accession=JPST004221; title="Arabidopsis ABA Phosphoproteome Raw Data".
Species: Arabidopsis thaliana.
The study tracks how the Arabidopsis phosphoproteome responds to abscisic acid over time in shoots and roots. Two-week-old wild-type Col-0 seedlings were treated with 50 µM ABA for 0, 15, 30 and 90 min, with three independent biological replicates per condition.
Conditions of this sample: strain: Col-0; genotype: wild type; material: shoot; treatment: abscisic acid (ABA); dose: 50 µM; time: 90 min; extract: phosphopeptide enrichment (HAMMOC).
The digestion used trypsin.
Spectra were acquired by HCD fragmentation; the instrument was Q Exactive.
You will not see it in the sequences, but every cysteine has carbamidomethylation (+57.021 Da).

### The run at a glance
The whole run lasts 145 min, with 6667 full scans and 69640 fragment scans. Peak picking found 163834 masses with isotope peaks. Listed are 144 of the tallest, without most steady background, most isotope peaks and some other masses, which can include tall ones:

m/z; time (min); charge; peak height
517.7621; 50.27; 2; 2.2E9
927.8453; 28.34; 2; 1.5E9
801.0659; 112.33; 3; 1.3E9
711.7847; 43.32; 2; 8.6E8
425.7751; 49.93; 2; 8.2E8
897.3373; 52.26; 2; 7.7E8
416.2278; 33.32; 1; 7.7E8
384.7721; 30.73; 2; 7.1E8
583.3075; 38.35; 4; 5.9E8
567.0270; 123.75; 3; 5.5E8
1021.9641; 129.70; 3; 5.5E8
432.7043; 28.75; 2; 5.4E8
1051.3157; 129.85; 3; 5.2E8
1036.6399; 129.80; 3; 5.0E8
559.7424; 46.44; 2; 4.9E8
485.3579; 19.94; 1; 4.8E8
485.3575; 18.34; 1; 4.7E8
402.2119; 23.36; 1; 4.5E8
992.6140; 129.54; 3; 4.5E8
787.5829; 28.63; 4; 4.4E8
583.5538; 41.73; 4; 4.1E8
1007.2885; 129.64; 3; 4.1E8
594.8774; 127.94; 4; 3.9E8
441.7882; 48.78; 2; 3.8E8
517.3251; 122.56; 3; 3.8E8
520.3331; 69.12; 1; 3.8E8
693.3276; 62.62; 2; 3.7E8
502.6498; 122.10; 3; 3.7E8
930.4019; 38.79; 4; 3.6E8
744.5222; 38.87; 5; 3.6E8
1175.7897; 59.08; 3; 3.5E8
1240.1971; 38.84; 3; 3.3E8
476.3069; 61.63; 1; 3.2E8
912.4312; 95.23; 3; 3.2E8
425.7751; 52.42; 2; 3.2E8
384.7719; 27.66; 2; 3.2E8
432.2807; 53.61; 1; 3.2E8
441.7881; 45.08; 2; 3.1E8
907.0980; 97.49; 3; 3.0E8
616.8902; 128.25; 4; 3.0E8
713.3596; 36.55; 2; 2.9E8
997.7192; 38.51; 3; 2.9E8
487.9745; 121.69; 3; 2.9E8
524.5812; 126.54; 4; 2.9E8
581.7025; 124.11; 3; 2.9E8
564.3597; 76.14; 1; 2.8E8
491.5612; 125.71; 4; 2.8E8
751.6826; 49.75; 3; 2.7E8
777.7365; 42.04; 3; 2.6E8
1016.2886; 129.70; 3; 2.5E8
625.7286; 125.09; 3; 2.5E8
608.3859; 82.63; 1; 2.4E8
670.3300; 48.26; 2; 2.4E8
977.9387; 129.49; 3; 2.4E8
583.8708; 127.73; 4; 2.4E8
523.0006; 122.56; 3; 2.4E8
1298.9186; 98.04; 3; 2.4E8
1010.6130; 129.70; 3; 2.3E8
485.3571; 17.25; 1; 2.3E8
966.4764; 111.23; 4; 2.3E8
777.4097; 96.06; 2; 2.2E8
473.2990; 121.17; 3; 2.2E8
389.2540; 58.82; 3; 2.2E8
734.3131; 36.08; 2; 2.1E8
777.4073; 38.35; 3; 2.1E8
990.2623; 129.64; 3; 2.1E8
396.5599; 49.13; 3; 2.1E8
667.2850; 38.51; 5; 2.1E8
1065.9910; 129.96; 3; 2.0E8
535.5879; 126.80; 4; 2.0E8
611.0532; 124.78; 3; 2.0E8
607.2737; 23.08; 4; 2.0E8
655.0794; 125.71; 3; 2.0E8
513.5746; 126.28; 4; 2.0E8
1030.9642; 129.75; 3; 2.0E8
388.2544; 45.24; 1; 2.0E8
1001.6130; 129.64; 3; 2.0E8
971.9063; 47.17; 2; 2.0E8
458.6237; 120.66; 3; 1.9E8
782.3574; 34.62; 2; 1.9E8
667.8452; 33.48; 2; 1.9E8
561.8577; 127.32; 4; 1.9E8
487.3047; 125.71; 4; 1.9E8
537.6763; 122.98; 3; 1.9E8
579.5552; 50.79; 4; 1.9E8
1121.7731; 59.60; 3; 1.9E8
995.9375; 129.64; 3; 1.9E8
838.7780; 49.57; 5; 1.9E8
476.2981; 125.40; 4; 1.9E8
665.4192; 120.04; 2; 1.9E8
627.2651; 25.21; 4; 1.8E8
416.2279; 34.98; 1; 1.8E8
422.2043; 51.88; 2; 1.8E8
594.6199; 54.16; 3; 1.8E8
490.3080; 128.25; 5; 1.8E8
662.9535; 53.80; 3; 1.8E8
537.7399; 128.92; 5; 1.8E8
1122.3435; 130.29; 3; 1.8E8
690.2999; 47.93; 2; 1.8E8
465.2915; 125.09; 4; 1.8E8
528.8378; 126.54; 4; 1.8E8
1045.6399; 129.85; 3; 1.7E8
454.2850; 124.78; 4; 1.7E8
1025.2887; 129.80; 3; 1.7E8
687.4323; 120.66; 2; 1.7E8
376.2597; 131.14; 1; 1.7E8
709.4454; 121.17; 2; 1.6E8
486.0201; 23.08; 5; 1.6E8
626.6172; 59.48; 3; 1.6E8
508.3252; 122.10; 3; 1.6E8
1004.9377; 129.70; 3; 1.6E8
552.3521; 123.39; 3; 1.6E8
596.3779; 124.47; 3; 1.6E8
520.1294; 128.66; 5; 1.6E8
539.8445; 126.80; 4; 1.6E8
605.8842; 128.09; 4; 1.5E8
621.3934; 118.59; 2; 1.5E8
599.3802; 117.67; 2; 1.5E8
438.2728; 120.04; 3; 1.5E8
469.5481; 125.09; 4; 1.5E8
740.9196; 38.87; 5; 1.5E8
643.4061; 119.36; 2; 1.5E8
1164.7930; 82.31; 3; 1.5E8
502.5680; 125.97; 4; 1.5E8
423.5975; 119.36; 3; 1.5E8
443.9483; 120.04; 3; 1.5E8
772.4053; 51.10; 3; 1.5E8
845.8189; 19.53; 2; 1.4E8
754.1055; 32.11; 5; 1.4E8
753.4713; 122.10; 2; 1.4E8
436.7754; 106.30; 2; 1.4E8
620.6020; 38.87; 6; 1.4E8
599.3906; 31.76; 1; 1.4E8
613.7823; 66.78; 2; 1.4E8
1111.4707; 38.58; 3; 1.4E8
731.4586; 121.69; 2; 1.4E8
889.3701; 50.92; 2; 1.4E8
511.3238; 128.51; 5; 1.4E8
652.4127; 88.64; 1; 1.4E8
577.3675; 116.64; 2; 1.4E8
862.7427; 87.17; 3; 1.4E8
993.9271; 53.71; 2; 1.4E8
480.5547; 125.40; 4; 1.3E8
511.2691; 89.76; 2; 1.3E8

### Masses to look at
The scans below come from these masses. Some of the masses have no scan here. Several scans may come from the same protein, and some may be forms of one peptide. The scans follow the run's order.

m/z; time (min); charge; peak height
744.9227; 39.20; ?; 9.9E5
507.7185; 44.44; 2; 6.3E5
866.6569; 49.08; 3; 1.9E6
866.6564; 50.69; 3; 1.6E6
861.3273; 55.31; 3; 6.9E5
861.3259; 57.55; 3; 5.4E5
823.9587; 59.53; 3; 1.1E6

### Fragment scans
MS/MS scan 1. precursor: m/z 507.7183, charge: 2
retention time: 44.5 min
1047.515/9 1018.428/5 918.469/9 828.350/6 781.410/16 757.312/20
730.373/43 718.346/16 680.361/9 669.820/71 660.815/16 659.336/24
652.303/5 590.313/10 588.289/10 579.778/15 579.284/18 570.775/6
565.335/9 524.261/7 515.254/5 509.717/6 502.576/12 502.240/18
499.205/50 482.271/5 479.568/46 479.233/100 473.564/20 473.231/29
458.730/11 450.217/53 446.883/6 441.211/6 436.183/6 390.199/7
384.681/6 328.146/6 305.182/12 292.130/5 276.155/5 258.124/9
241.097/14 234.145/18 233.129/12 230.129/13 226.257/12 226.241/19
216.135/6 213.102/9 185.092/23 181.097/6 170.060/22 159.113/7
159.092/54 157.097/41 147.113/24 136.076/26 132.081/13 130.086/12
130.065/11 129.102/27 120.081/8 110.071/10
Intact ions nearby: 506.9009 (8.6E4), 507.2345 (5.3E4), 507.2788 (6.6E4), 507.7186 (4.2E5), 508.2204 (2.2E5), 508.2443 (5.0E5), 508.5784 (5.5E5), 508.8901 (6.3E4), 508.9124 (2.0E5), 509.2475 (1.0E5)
What each peak is: 147.113 = y1, 276.155 = y2, 390.199 = y3, 590.313 = y5, 757.312 = y6, 828.350 = y7, 258.124 = b2, 129.102 = y1-H2O, 130.086 = y1-NH3, 659.336 = y6-H3PO4, 730.373 = y7-H3PO4, 230.129 = a2, 458.730 = precursor-H3PO4++, 499.205 = precursor-NH3++, 159.092 = imm(W)
Peptide: WAS(+79.97)SLNEK 90%; WASS(+79.97)LNEK 5%
The site of the modification is ambiguous.
Probably mixed in: SPYQEHTDFLASK, 3+, precursor 508.24. Ions: 185.092 = b2, 234.145 = y2, 305.182 = y3, 565.335 = y5, 680.361 = y6, 781.410 = y7, 918.469 = y8, 1047.515 = y9

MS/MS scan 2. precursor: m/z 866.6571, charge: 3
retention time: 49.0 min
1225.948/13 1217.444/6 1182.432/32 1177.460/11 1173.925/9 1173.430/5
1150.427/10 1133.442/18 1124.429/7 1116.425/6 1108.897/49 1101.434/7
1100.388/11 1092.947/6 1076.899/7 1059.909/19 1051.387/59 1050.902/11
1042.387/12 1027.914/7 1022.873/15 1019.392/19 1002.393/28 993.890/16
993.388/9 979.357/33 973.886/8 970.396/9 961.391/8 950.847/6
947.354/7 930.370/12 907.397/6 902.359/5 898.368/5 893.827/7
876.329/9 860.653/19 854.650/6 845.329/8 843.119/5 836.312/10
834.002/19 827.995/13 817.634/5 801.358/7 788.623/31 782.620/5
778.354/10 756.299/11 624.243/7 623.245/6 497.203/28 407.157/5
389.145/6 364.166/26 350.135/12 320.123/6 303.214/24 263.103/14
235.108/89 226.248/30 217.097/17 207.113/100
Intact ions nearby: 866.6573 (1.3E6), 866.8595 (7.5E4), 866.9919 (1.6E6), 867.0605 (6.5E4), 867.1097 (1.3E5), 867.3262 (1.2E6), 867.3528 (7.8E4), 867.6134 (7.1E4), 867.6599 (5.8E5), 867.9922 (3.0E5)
What each peak is: 303.214 = y2, 876.329 = y7, 624.243 = y10++, 836.312 = y13++, 893.827 = y14++, 950.847 = y15++, 979.357 = y16++, 1022.873 = y17++, 1051.387 = y18++, 1108.897 = y19++, 1182.432 = y20++, 788.623 = y20+++, 1225.948 = y21++, 817.634 = y21+++, 235.108 = b2, 497.203 = b4, 778.354 = y7-H3PO4, 907.397 = y8-H3PO4, 930.370 = y16-H3PO4++, 947.354 = y16-CH4SO++, 973.886 = y17-H3PO4++, 1002.393 = y18-H3PO4++, 1042.387 = y18-H2O++, 1059.909 = y19-H3PO4++, 1076.899 = y19-CH4SO++, 1100.388 = y19-NH3++, 1150.427 = y20-CH4SO++, 1173.430 = y20-H2O++, 1173.925 = y20-NH3++, 217.097 = b2-H2O, 364.166 = b3-H2O, 623.245 = b6-H2O, 207.113 = a2, 834.002 = precursor-H3PO4+++, 845.329 = precursor-CH4SO+++, 860.653 = precursor-H2O+++, 263.103 = internal FD, 320.123 = internal FDG, 350.135 = internal SFD, 407.157 = internal SFDG
Peptide: FSFDGSGNDNYM(+15.99)NQEGSS(+79.97)M(+15.99)DRK 55%; FSFDGSGNDNYM(+15.99)NQEGS(+79.97)SM(+15.99)DRK 45%
The site of the modification is ambiguous.

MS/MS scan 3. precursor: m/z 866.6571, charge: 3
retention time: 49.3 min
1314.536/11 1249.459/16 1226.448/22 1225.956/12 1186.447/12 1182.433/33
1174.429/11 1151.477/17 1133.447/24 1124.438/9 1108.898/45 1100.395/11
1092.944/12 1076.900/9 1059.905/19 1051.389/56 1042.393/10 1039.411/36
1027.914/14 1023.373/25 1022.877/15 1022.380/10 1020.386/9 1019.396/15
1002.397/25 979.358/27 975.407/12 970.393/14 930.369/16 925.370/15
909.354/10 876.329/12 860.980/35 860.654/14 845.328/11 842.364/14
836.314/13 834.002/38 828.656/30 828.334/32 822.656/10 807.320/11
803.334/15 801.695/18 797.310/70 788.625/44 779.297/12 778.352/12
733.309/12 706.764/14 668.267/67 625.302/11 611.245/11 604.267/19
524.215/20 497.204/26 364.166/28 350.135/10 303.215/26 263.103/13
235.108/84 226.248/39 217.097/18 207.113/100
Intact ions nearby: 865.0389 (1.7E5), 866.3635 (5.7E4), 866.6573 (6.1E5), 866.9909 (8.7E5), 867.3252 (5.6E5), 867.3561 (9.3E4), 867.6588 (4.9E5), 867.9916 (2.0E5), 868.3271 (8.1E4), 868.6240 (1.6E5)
What each peak is: 303.215 = y2, 876.329 = y7, 1133.447 = y9, 779.297 = y12++, 836.314 = y13++, 979.358 = y16++, 1022.877 = y17++, 1051.389 = y18++, 1108.898 = y19++, 1182.433 = y20++, 788.625 = y20+++, 1225.956 = y21++, 235.108 = b2, 497.204 = b4, 1226.448 = b21++, 778.352 = y7-H3PO4, 930.369 = y16-H3PO4++, 1002.397 = y18-H3PO4++, 1042.393 = y18-H2O++, 1059.905 = y19-H3PO4++, 1076.900 = y19-CH4SO++, 1100.395 = y19-NH3++, 217.097 = b2-H2O, 364.166 = b3-H2O, 1023.373 = b10-H2O, 1186.447 = b11-H2O, 207.113 = a2, 834.002 = precursor-H3PO4+++, 845.328 = precursor-CH4SO+++, 860.654 = precursor-H2O+++, 860.980 = precursor-NH3+++, 263.103 = internal FD, 350.135 = internal SFD
Peptide: FSFDGSGNDNYM(+15.99)NQEGSS(+79.97)M(+15.99)DRK 55%; FSFDGSGNDNYM(+15.99)NQEGS(+79.97)SM(+15.99)DRK 40%
The site of the modification is ambiguous.

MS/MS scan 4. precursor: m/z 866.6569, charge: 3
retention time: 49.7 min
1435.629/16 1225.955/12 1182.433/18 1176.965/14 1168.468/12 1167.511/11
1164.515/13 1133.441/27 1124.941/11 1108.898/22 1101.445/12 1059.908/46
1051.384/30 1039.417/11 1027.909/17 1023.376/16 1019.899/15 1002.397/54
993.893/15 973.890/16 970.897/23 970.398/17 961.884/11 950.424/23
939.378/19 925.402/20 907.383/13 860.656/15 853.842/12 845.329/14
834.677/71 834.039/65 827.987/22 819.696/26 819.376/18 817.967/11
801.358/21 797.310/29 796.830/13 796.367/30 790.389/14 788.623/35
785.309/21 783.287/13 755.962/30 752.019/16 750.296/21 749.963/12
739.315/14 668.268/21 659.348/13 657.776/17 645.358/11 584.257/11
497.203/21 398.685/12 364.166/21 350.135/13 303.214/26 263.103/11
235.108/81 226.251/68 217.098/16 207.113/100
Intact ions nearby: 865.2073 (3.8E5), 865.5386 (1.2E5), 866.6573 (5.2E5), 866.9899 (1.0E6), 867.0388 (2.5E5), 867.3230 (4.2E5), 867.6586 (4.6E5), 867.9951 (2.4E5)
What each peak is: 303.214 = y2, 796.367 = y7, 398.685 = y7++, 925.402 = y8, 1167.511 = y10, 584.257 = y10++, 657.776 = y11++, 853.842 = y14++, 939.378 = y16++, 1051.384 = y18++, 1108.898 = y19++, 1182.433 = y20++, 788.623 = y20+++, 1225.955 = y21++, 235.108 = b2, 497.203 = b4, 845.329 = y14-NH3++, 973.890 = y17-H3PO4++, 1002.397 = y18-H3PO4++, 1059.908 = y19-H3PO4++, 1133.441 = y20-H3PO4++, 1176.965 = y21-H3PO4++, 217.098 = b2-H2O, 364.166 = b3-H2O, 1023.376 = b10-H3PO4, 207.113 = a2, 860.656 = precursor-H2O+++, 263.103 = internal FD, 350.135 = internal SFD
Peptide: FSFDGS(+79.97)GNDNYM(+15.99)NQEGSSM(+15.99)DRK 99%

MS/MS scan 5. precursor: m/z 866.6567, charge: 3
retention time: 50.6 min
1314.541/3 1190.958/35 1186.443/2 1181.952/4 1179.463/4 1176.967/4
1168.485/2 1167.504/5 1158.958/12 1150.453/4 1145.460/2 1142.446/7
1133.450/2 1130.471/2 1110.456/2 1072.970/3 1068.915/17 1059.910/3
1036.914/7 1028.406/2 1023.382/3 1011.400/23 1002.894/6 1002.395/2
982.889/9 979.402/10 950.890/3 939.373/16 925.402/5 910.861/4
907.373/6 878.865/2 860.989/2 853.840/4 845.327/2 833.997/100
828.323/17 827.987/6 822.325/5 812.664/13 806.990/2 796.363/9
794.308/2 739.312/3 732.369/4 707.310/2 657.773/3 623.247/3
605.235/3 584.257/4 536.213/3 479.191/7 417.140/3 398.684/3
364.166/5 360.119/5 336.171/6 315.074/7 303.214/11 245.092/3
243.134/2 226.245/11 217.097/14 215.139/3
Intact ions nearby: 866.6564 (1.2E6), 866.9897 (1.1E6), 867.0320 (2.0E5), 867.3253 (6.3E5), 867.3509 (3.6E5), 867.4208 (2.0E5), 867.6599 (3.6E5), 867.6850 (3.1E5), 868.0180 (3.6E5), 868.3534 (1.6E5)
The same precursor as scan 4. A modification may sit on another residue here, which would move the fragments between the two sites. The peaks in common include scan 4's y7, y7++, y8, y10, y10++, y11++, y14++ and y16++.
What each peak is: 303.214 = y2, 796.363 = y7, 398.684 = y7++, 925.402 = y8, 1167.504 = y10, 584.257 = y10++, 1314.541 = y11, 657.773 = y11++, 739.312 = y12++, 853.840 = y14++, 910.861 = y15++, 939.373 = y16++, 982.889 = y17++, 1011.400 = y18++, 1068.915 = y19++, 1142.446 = y20++, 315.074 = b2, 707.310 = y12-CH4SO++, 845.327 = y14-NH3++, 878.865 = y15-CH4SO++, 907.373 = y16-CH4SO++, 950.890 = y17-CH4SO++, 979.402 = y18-CH4SO++, 1002.395 = y18-H2O++, 1002.894 = y18-NH3++, 1036.914 = y19-CH4SO++, 1059.910 = y19-H2O++, 1133.450 = y20-H2O++, 1176.967 = y21-H3PO4++, 217.097 = b2-H3PO4, 364.166 = b3-H3PO4, 479.191 = b4-H3PO4, 536.213 = b5-H3PO4, 623.247 = b6-H3PO4, 794.308 = b8-H3PO4, 1023.382 = b10-H3PO4, 1186.443 = b11-H3PO4, 833.997 = precursor-H3PO4+++, 860.989 = precursor-NH3+++
Peptide: FS(+79.97)FDGSGNDNYM(+15.99)NQEGSSM(+15.99)DRK 99%

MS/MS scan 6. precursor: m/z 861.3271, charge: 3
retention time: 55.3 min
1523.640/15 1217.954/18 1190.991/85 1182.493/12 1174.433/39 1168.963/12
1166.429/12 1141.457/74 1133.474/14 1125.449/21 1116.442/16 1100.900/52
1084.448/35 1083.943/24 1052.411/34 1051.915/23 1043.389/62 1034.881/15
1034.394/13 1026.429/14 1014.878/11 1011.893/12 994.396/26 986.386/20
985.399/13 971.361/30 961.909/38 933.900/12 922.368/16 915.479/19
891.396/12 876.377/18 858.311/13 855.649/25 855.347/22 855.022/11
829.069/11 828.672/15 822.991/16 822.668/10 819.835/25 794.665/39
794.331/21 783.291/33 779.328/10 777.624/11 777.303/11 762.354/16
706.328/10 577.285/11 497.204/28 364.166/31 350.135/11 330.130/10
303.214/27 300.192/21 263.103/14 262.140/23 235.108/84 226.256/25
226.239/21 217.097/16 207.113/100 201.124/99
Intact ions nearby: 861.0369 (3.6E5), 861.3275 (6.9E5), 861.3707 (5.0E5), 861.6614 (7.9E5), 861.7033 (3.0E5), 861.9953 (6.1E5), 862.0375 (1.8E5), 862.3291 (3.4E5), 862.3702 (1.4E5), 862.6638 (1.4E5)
What each peak is: 303.214 = y2, 971.361 = y16++, 1014.878 = y17++, 1043.389 = y18++, 1100.900 = y19++, 1174.433 = y20++, 783.291 = y20+++, 1217.954 = y21++, 235.108 = b2, 497.204 = b4, 350.135 = y5-NH3++, 762.354 = y7-H3PO4, 891.396 = y8-H3PO4, 779.328 = y13-H3PO4++, 922.368 = y16-H3PO4++, 994.396 = y18-H3PO4++, 1034.881 = y18-NH3++, 1051.915 = y19-H3PO4++, 1125.449 = y20-H3PO4++, 1168.963 = y21-H3PO4++, 217.097 = b2-H2O, 364.166 = b3-H2O, 207.113 = a2, 828.672 = precursor-H3PO4+++, 855.649 = precursor-NH3+++, 263.103 = internal FD, 1052.411 = y19-H3PO4++ iso1
Peptide: FSFDGSGNDNYM(+15.99)NQEGSS(+79.97)MDRK 45%; FSFDGSGNDNYM(+15.99)NQEGS(+79.97)SMDRK 45%
The site of the modification is ambiguous.

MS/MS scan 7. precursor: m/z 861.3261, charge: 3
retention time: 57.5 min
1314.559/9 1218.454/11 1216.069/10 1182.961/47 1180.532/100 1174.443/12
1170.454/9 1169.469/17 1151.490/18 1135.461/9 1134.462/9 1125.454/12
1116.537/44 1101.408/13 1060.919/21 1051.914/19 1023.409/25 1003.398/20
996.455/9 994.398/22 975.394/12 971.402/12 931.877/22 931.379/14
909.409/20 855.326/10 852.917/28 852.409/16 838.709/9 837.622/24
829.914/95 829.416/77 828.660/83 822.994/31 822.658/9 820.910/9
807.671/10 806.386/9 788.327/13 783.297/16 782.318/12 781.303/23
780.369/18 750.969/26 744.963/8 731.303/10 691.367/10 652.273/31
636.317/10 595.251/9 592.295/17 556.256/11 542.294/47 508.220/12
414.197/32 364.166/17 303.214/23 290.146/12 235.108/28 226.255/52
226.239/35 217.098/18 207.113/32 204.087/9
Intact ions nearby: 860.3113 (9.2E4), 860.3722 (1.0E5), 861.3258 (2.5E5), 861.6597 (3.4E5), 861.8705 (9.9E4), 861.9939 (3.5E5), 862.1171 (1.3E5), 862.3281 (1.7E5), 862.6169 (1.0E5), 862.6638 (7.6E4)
Relative to scan 5, the neutral mass is about 15.99 Da lighter. The peaks in common include scan 5's y2. Shifted by that mass, divided by the ion's charge: that scan's y7 to 780.369, y8 to 909.409, y10 to 1151.490, y12++ to 731.303, y16++ to 931.379.
What each peak is: 303.214 = y2, 636.317 = y5, 780.369 = y7, 909.409 = y8, 1151.490 = y10, 731.303 = y12++, 788.327 = y13++, 931.379 = y16++, 1174.443 = y20++, 783.297 = y20+++, 235.108 = b2, 1218.454 = b21++, 994.398 = y18-H3PO4++, 1051.914 = y19-H3PO4++, 1125.454 = y20-H3PO4++, 217.098 = b2-H2O, 364.166 = b3-H2O, 207.113 = a2, 828.660 = precursor-H3PO4+++, 855.326 = precursor-H2O+++, 931.877 = y16++ iso1
Peptide: FSFDGS(+79.97)GNDNYM(+15.99)NQEGSSMDRK 98%

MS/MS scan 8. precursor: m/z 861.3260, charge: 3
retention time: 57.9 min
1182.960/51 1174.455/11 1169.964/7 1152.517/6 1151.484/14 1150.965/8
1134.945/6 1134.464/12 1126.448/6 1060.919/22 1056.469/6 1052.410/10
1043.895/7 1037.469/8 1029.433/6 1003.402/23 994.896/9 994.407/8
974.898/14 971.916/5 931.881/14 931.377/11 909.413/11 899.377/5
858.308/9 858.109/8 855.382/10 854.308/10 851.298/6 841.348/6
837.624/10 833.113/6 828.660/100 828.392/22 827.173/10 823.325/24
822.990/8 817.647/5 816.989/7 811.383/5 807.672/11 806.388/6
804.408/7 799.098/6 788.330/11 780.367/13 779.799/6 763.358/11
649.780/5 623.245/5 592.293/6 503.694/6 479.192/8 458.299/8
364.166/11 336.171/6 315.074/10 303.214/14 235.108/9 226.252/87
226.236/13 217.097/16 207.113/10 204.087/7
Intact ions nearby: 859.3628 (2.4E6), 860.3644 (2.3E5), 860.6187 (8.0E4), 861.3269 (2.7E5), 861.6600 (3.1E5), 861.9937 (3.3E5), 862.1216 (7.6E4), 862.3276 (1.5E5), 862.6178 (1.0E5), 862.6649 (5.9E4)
Same precursor as scan 7 and at about the same time. A modification may sit on another residue here, which would move the fragments between the two sites. Recurring here: that scan's y2, y7, y8, y13++ and y16++.
What each peak is: 303.214 = y2, 780.367 = y7, 909.413 = y8, 1037.469 = y9, 649.780 = y11++, 788.330 = y13++, 931.377 = y16++, 974.898 = y17++, 1003.402 = y18++, 1060.919 = y19++, 315.074 = b2, 899.377 = y16-CH4SO++, 994.407 = y18-H2O++, 994.896 = y18-NH3++, 1052.410 = y19-NH3++, 217.097 = b2-H3PO4, 364.166 = b3-H3PO4, 479.192 = b4-H3PO4, 623.245 = b6-H3PO4, 828.660 = precursor-H3PO4+++, 931.881 = y16++ iso1
Peptide: FS(+79.97)FDGSGNDNYM(+15.99)NQEGSSMDRK 99%

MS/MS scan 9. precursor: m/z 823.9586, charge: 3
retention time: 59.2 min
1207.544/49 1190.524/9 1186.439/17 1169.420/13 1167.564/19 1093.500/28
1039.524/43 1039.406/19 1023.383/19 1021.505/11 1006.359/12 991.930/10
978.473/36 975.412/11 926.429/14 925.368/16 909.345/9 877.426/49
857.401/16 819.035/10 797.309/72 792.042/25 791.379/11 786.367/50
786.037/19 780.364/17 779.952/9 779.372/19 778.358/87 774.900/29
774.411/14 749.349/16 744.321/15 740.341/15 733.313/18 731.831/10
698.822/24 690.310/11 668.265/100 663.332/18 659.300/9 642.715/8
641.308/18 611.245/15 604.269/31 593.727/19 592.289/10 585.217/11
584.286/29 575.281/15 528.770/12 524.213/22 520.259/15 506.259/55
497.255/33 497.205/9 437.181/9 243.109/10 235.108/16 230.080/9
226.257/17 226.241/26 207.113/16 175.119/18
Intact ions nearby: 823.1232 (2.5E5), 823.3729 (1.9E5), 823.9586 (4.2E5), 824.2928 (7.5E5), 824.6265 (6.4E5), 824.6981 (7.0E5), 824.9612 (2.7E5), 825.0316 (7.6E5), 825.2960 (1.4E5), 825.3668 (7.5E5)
Against scan 8, the neutral mass is about 112.10 Da lighter. Moved by the same mass, divided by the ion's charge: scan 8's y7 to 668.265 (y6 here), y8 to 797.309 (y7 here), y9 to 925.368 (y8 here), y11++ to 593.727 (y10++ here).
What each peak is: 175.119 = y1, 437.181 = y3, 524.213 = y4, 611.245 = y5, 668.265 = y6, 797.309 = y7, 925.368 = y8, 1039.406 = y9, 1186.439 = y10, 593.727 = y10++, 235.108 = b2, 497.205 = b4, 604.269 = y6-CH4SO, 733.313 = y7-CH4SO, 975.412 = y9-CH4SO, 1169.420 = y10-NH3, 585.217 = y10-NH3++, 909.345 = b9-H3PO4, 1023.383 = b10-H3PO4, 207.113 = a2
Peptide: FSFDGS(+79.97)GNDNYM(+15.99)NQEGSSM(+15.99)DR 95%

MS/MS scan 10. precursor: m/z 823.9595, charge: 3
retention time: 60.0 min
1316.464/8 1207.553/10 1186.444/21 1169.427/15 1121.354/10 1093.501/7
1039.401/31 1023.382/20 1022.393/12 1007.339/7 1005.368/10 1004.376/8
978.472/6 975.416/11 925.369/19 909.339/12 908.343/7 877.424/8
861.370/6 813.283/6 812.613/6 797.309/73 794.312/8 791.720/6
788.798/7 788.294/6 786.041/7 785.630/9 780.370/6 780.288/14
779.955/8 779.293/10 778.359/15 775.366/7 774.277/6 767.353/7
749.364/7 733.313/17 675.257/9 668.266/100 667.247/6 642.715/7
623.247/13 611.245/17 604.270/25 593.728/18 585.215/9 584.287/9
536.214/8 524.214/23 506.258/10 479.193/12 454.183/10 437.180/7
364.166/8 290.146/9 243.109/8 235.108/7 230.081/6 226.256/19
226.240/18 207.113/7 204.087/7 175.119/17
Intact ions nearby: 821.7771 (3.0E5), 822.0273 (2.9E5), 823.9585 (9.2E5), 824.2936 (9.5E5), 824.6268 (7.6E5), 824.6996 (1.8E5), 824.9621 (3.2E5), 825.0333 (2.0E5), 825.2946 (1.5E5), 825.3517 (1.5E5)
Same precursor as scan 9. A modification may sit on another residue here, which would move the fragments between the two sites. Recurring here: scan 9's y4, y5, y6, y7, y8, y9, y10 and y10++.
What each peak is: 175.119 = y1, 290.146 = y2, 437.180 = y3, 524.214 = y4, 611.245 = y5, 668.266 = y6, 797.309 = y7, 925.369 = y8, 1039.401 = y9, 1186.444 = y10, 593.728 = y10++, 675.257 = y11++, 1121.354 = b10, 604.270 = y6-CH4SO, 733.313 = y7-CH4SO, 779.293 = y7-H2O, 780.288 = y7-NH3, 861.370 = y8-CH4SO, 908.343 = y8-NH3, 454.183 = y8-H2O++, 975.416 = y9-CH4SO, 1022.393 = y9-NH3, 1169.427 = y10-NH3, 585.215 = y10-NH3++, 364.166 = b3-H3PO4, 479.193 = b4-H3PO4, 536.214 = b5-H3PO4, 623.247 = b6-H3PO4, 794.312 = b8-H3PO4, 909.339 = b9-H3PO4, 1023.382 = b10-H3PO4, 243.109 = internal NQ
Peptide: FS(+79.97)FDGSGNDNYM(+15.99)NQEGSSM(+15.99)DR 50%; FSFDGS(+79.97)GNDNYM(+15.99)NQEGSSM(+15.99)DR 50%
The site of the modification is ambiguous.

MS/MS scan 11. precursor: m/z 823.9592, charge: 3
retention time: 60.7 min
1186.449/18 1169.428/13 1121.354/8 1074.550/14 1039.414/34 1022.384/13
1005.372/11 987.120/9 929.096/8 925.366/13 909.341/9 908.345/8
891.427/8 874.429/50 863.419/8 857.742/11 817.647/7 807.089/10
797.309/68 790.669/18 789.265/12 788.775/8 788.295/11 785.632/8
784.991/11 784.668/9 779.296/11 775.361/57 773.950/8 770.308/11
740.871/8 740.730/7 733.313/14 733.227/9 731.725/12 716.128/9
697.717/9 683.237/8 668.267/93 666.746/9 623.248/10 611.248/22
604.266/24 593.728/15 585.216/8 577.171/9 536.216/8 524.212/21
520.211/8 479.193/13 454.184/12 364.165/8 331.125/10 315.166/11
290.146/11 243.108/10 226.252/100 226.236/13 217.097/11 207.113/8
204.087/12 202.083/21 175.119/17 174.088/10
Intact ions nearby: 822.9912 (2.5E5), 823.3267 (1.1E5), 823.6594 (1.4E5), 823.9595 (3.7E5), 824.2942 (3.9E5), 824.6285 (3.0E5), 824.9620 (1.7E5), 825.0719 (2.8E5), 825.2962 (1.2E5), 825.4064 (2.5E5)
The same precursor as scan 9. A modification may sit on another residue here, which would move the fragments between the two sites. Shared peaks include scan 9's y4, y5, y6, y7, y8, y9, y10 and y10++.
What each peak is: 175.119 = y1, 290.146 = y2, 524.212 = y4, 611.248 = y5, 668.267 = y6, 797.309 = y7, 925.366 = y8, 1039.414 = y9, 520.211 = y9++, 1186.449 = y10, 593.728 = y10++, 577.171 = b4, 1121.354 = b10, 604.266 = y6-CH4SO, 733.313 = y7-CH4SO, 779.296 = y7-H2O, 908.345 = y8-NH3, 454.184 = y8-H2O++, 1022.384 = y9-NH3, 1169.428 = y10-NH3, 585.216 = y10-NH3++, 666.746 = y11-NH3++, 217.097 = b2-H3PO4, 364.165 = b3-H3PO4, 479.193 = b4-H3PO4, 536.216 = b5-H3PO4, 623.248 = b6-H3PO4, 909.341 = b9-H3PO4, 202.083 = internal GSG, 243.108 = internal NQ
Peptide: FS(+79.97)FDGSGNDNYM(+15.99)NQEGSSM(+15.99)DR 98%

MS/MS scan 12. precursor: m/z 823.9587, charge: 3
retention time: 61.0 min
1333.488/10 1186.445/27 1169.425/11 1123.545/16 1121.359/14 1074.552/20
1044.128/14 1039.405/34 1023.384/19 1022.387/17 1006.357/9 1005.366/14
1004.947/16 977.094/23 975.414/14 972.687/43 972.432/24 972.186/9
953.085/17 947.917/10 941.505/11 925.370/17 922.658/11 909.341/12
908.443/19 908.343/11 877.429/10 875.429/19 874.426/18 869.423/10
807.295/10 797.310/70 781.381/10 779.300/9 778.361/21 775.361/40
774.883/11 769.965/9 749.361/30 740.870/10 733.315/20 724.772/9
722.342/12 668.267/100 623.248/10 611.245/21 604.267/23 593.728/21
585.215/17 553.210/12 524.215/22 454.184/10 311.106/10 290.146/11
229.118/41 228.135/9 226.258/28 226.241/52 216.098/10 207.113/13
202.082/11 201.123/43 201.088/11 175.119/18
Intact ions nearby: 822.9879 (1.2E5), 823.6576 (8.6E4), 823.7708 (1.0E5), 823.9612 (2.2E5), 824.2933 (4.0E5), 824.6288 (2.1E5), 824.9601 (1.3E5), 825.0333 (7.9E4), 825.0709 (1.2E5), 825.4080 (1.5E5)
The same precursor as scan 9, but 2 min later. A modification may sit on another residue here, which would move the fragments between the two sites. Recurring here: that scan's y4, y5, y6, y7, y8, y9, y10 and y10++.
What each peak is: 175.119 = y1, 290.146 = y2, 524.215 = y4, 611.245 = y5, 668.267 = y6, 797.310 = y7, 925.370 = y8, 1039.405 = y9, 1186.445 = y10, 593.728 = y10++, 1121.359 = b10, 604.267 = y6-CH4SO, 733.315 = y7-CH4SO, 779.300 = y7-H2O, 908.343 = y8-NH3, 454.184 = y8-H2O++, 975.414 = y9-CH4SO, 1022.387 = y9-NH3, 1169.425 = y10-NH3, 585.215 = y10-NH3++, 623.248 = b6-H3PO4, 909.341 = b9-H3PO4, 1023.384 = b10-H3PO4, 1333.488 = b12-H3PO4, 202.082 = internal GSG, 553.210 = internal YM(+15.99)NQ
Peptide: FS(+79.97)FDGSGNDNYM(+15.99)NQEGSSM(+15.99)DR 60%; FSFDGS(+79.97)GNDNYM(+15.99)NQEGSSM(+15.99)DR 35%
The site of the modification is ambiguous.

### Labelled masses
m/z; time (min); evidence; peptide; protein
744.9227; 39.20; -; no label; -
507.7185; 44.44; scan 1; WAS(+79.97)SLNEK (site uncertain); SPS1
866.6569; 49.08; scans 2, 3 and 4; FSFDGS(+79.97)GNDNYM(+15.99)NQEGSSM(+15.99)DRK; SPS1
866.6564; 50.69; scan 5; FS(+79.97)FDGSGNDNYM(+15.99)NQEGSSM(+15.99)DRK; SPS1
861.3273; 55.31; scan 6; FSFDGSGNDNYM(+15.99)NQEGSS(+79.97)MDRK (site uncertain); SPS1
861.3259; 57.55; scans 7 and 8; FS(+79.97)FDGSGNDNYM(+15.99)NQEGSSMDRK; SPS1
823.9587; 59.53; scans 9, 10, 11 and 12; FS(+79.97)FDGSGNDNYM(+15.99)NQEGSSM(+15.99)DR; SPS1

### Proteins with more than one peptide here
- Scans 1, 2, 3, 4, 5, 6, 7, 8, 9, 10, 11 and 12: 3 peptides of Sucrose-phosphate synthase 1 (SPS1, Q94BT0). These scans cover residues 705-726 and 876-883 of its 1043 residues.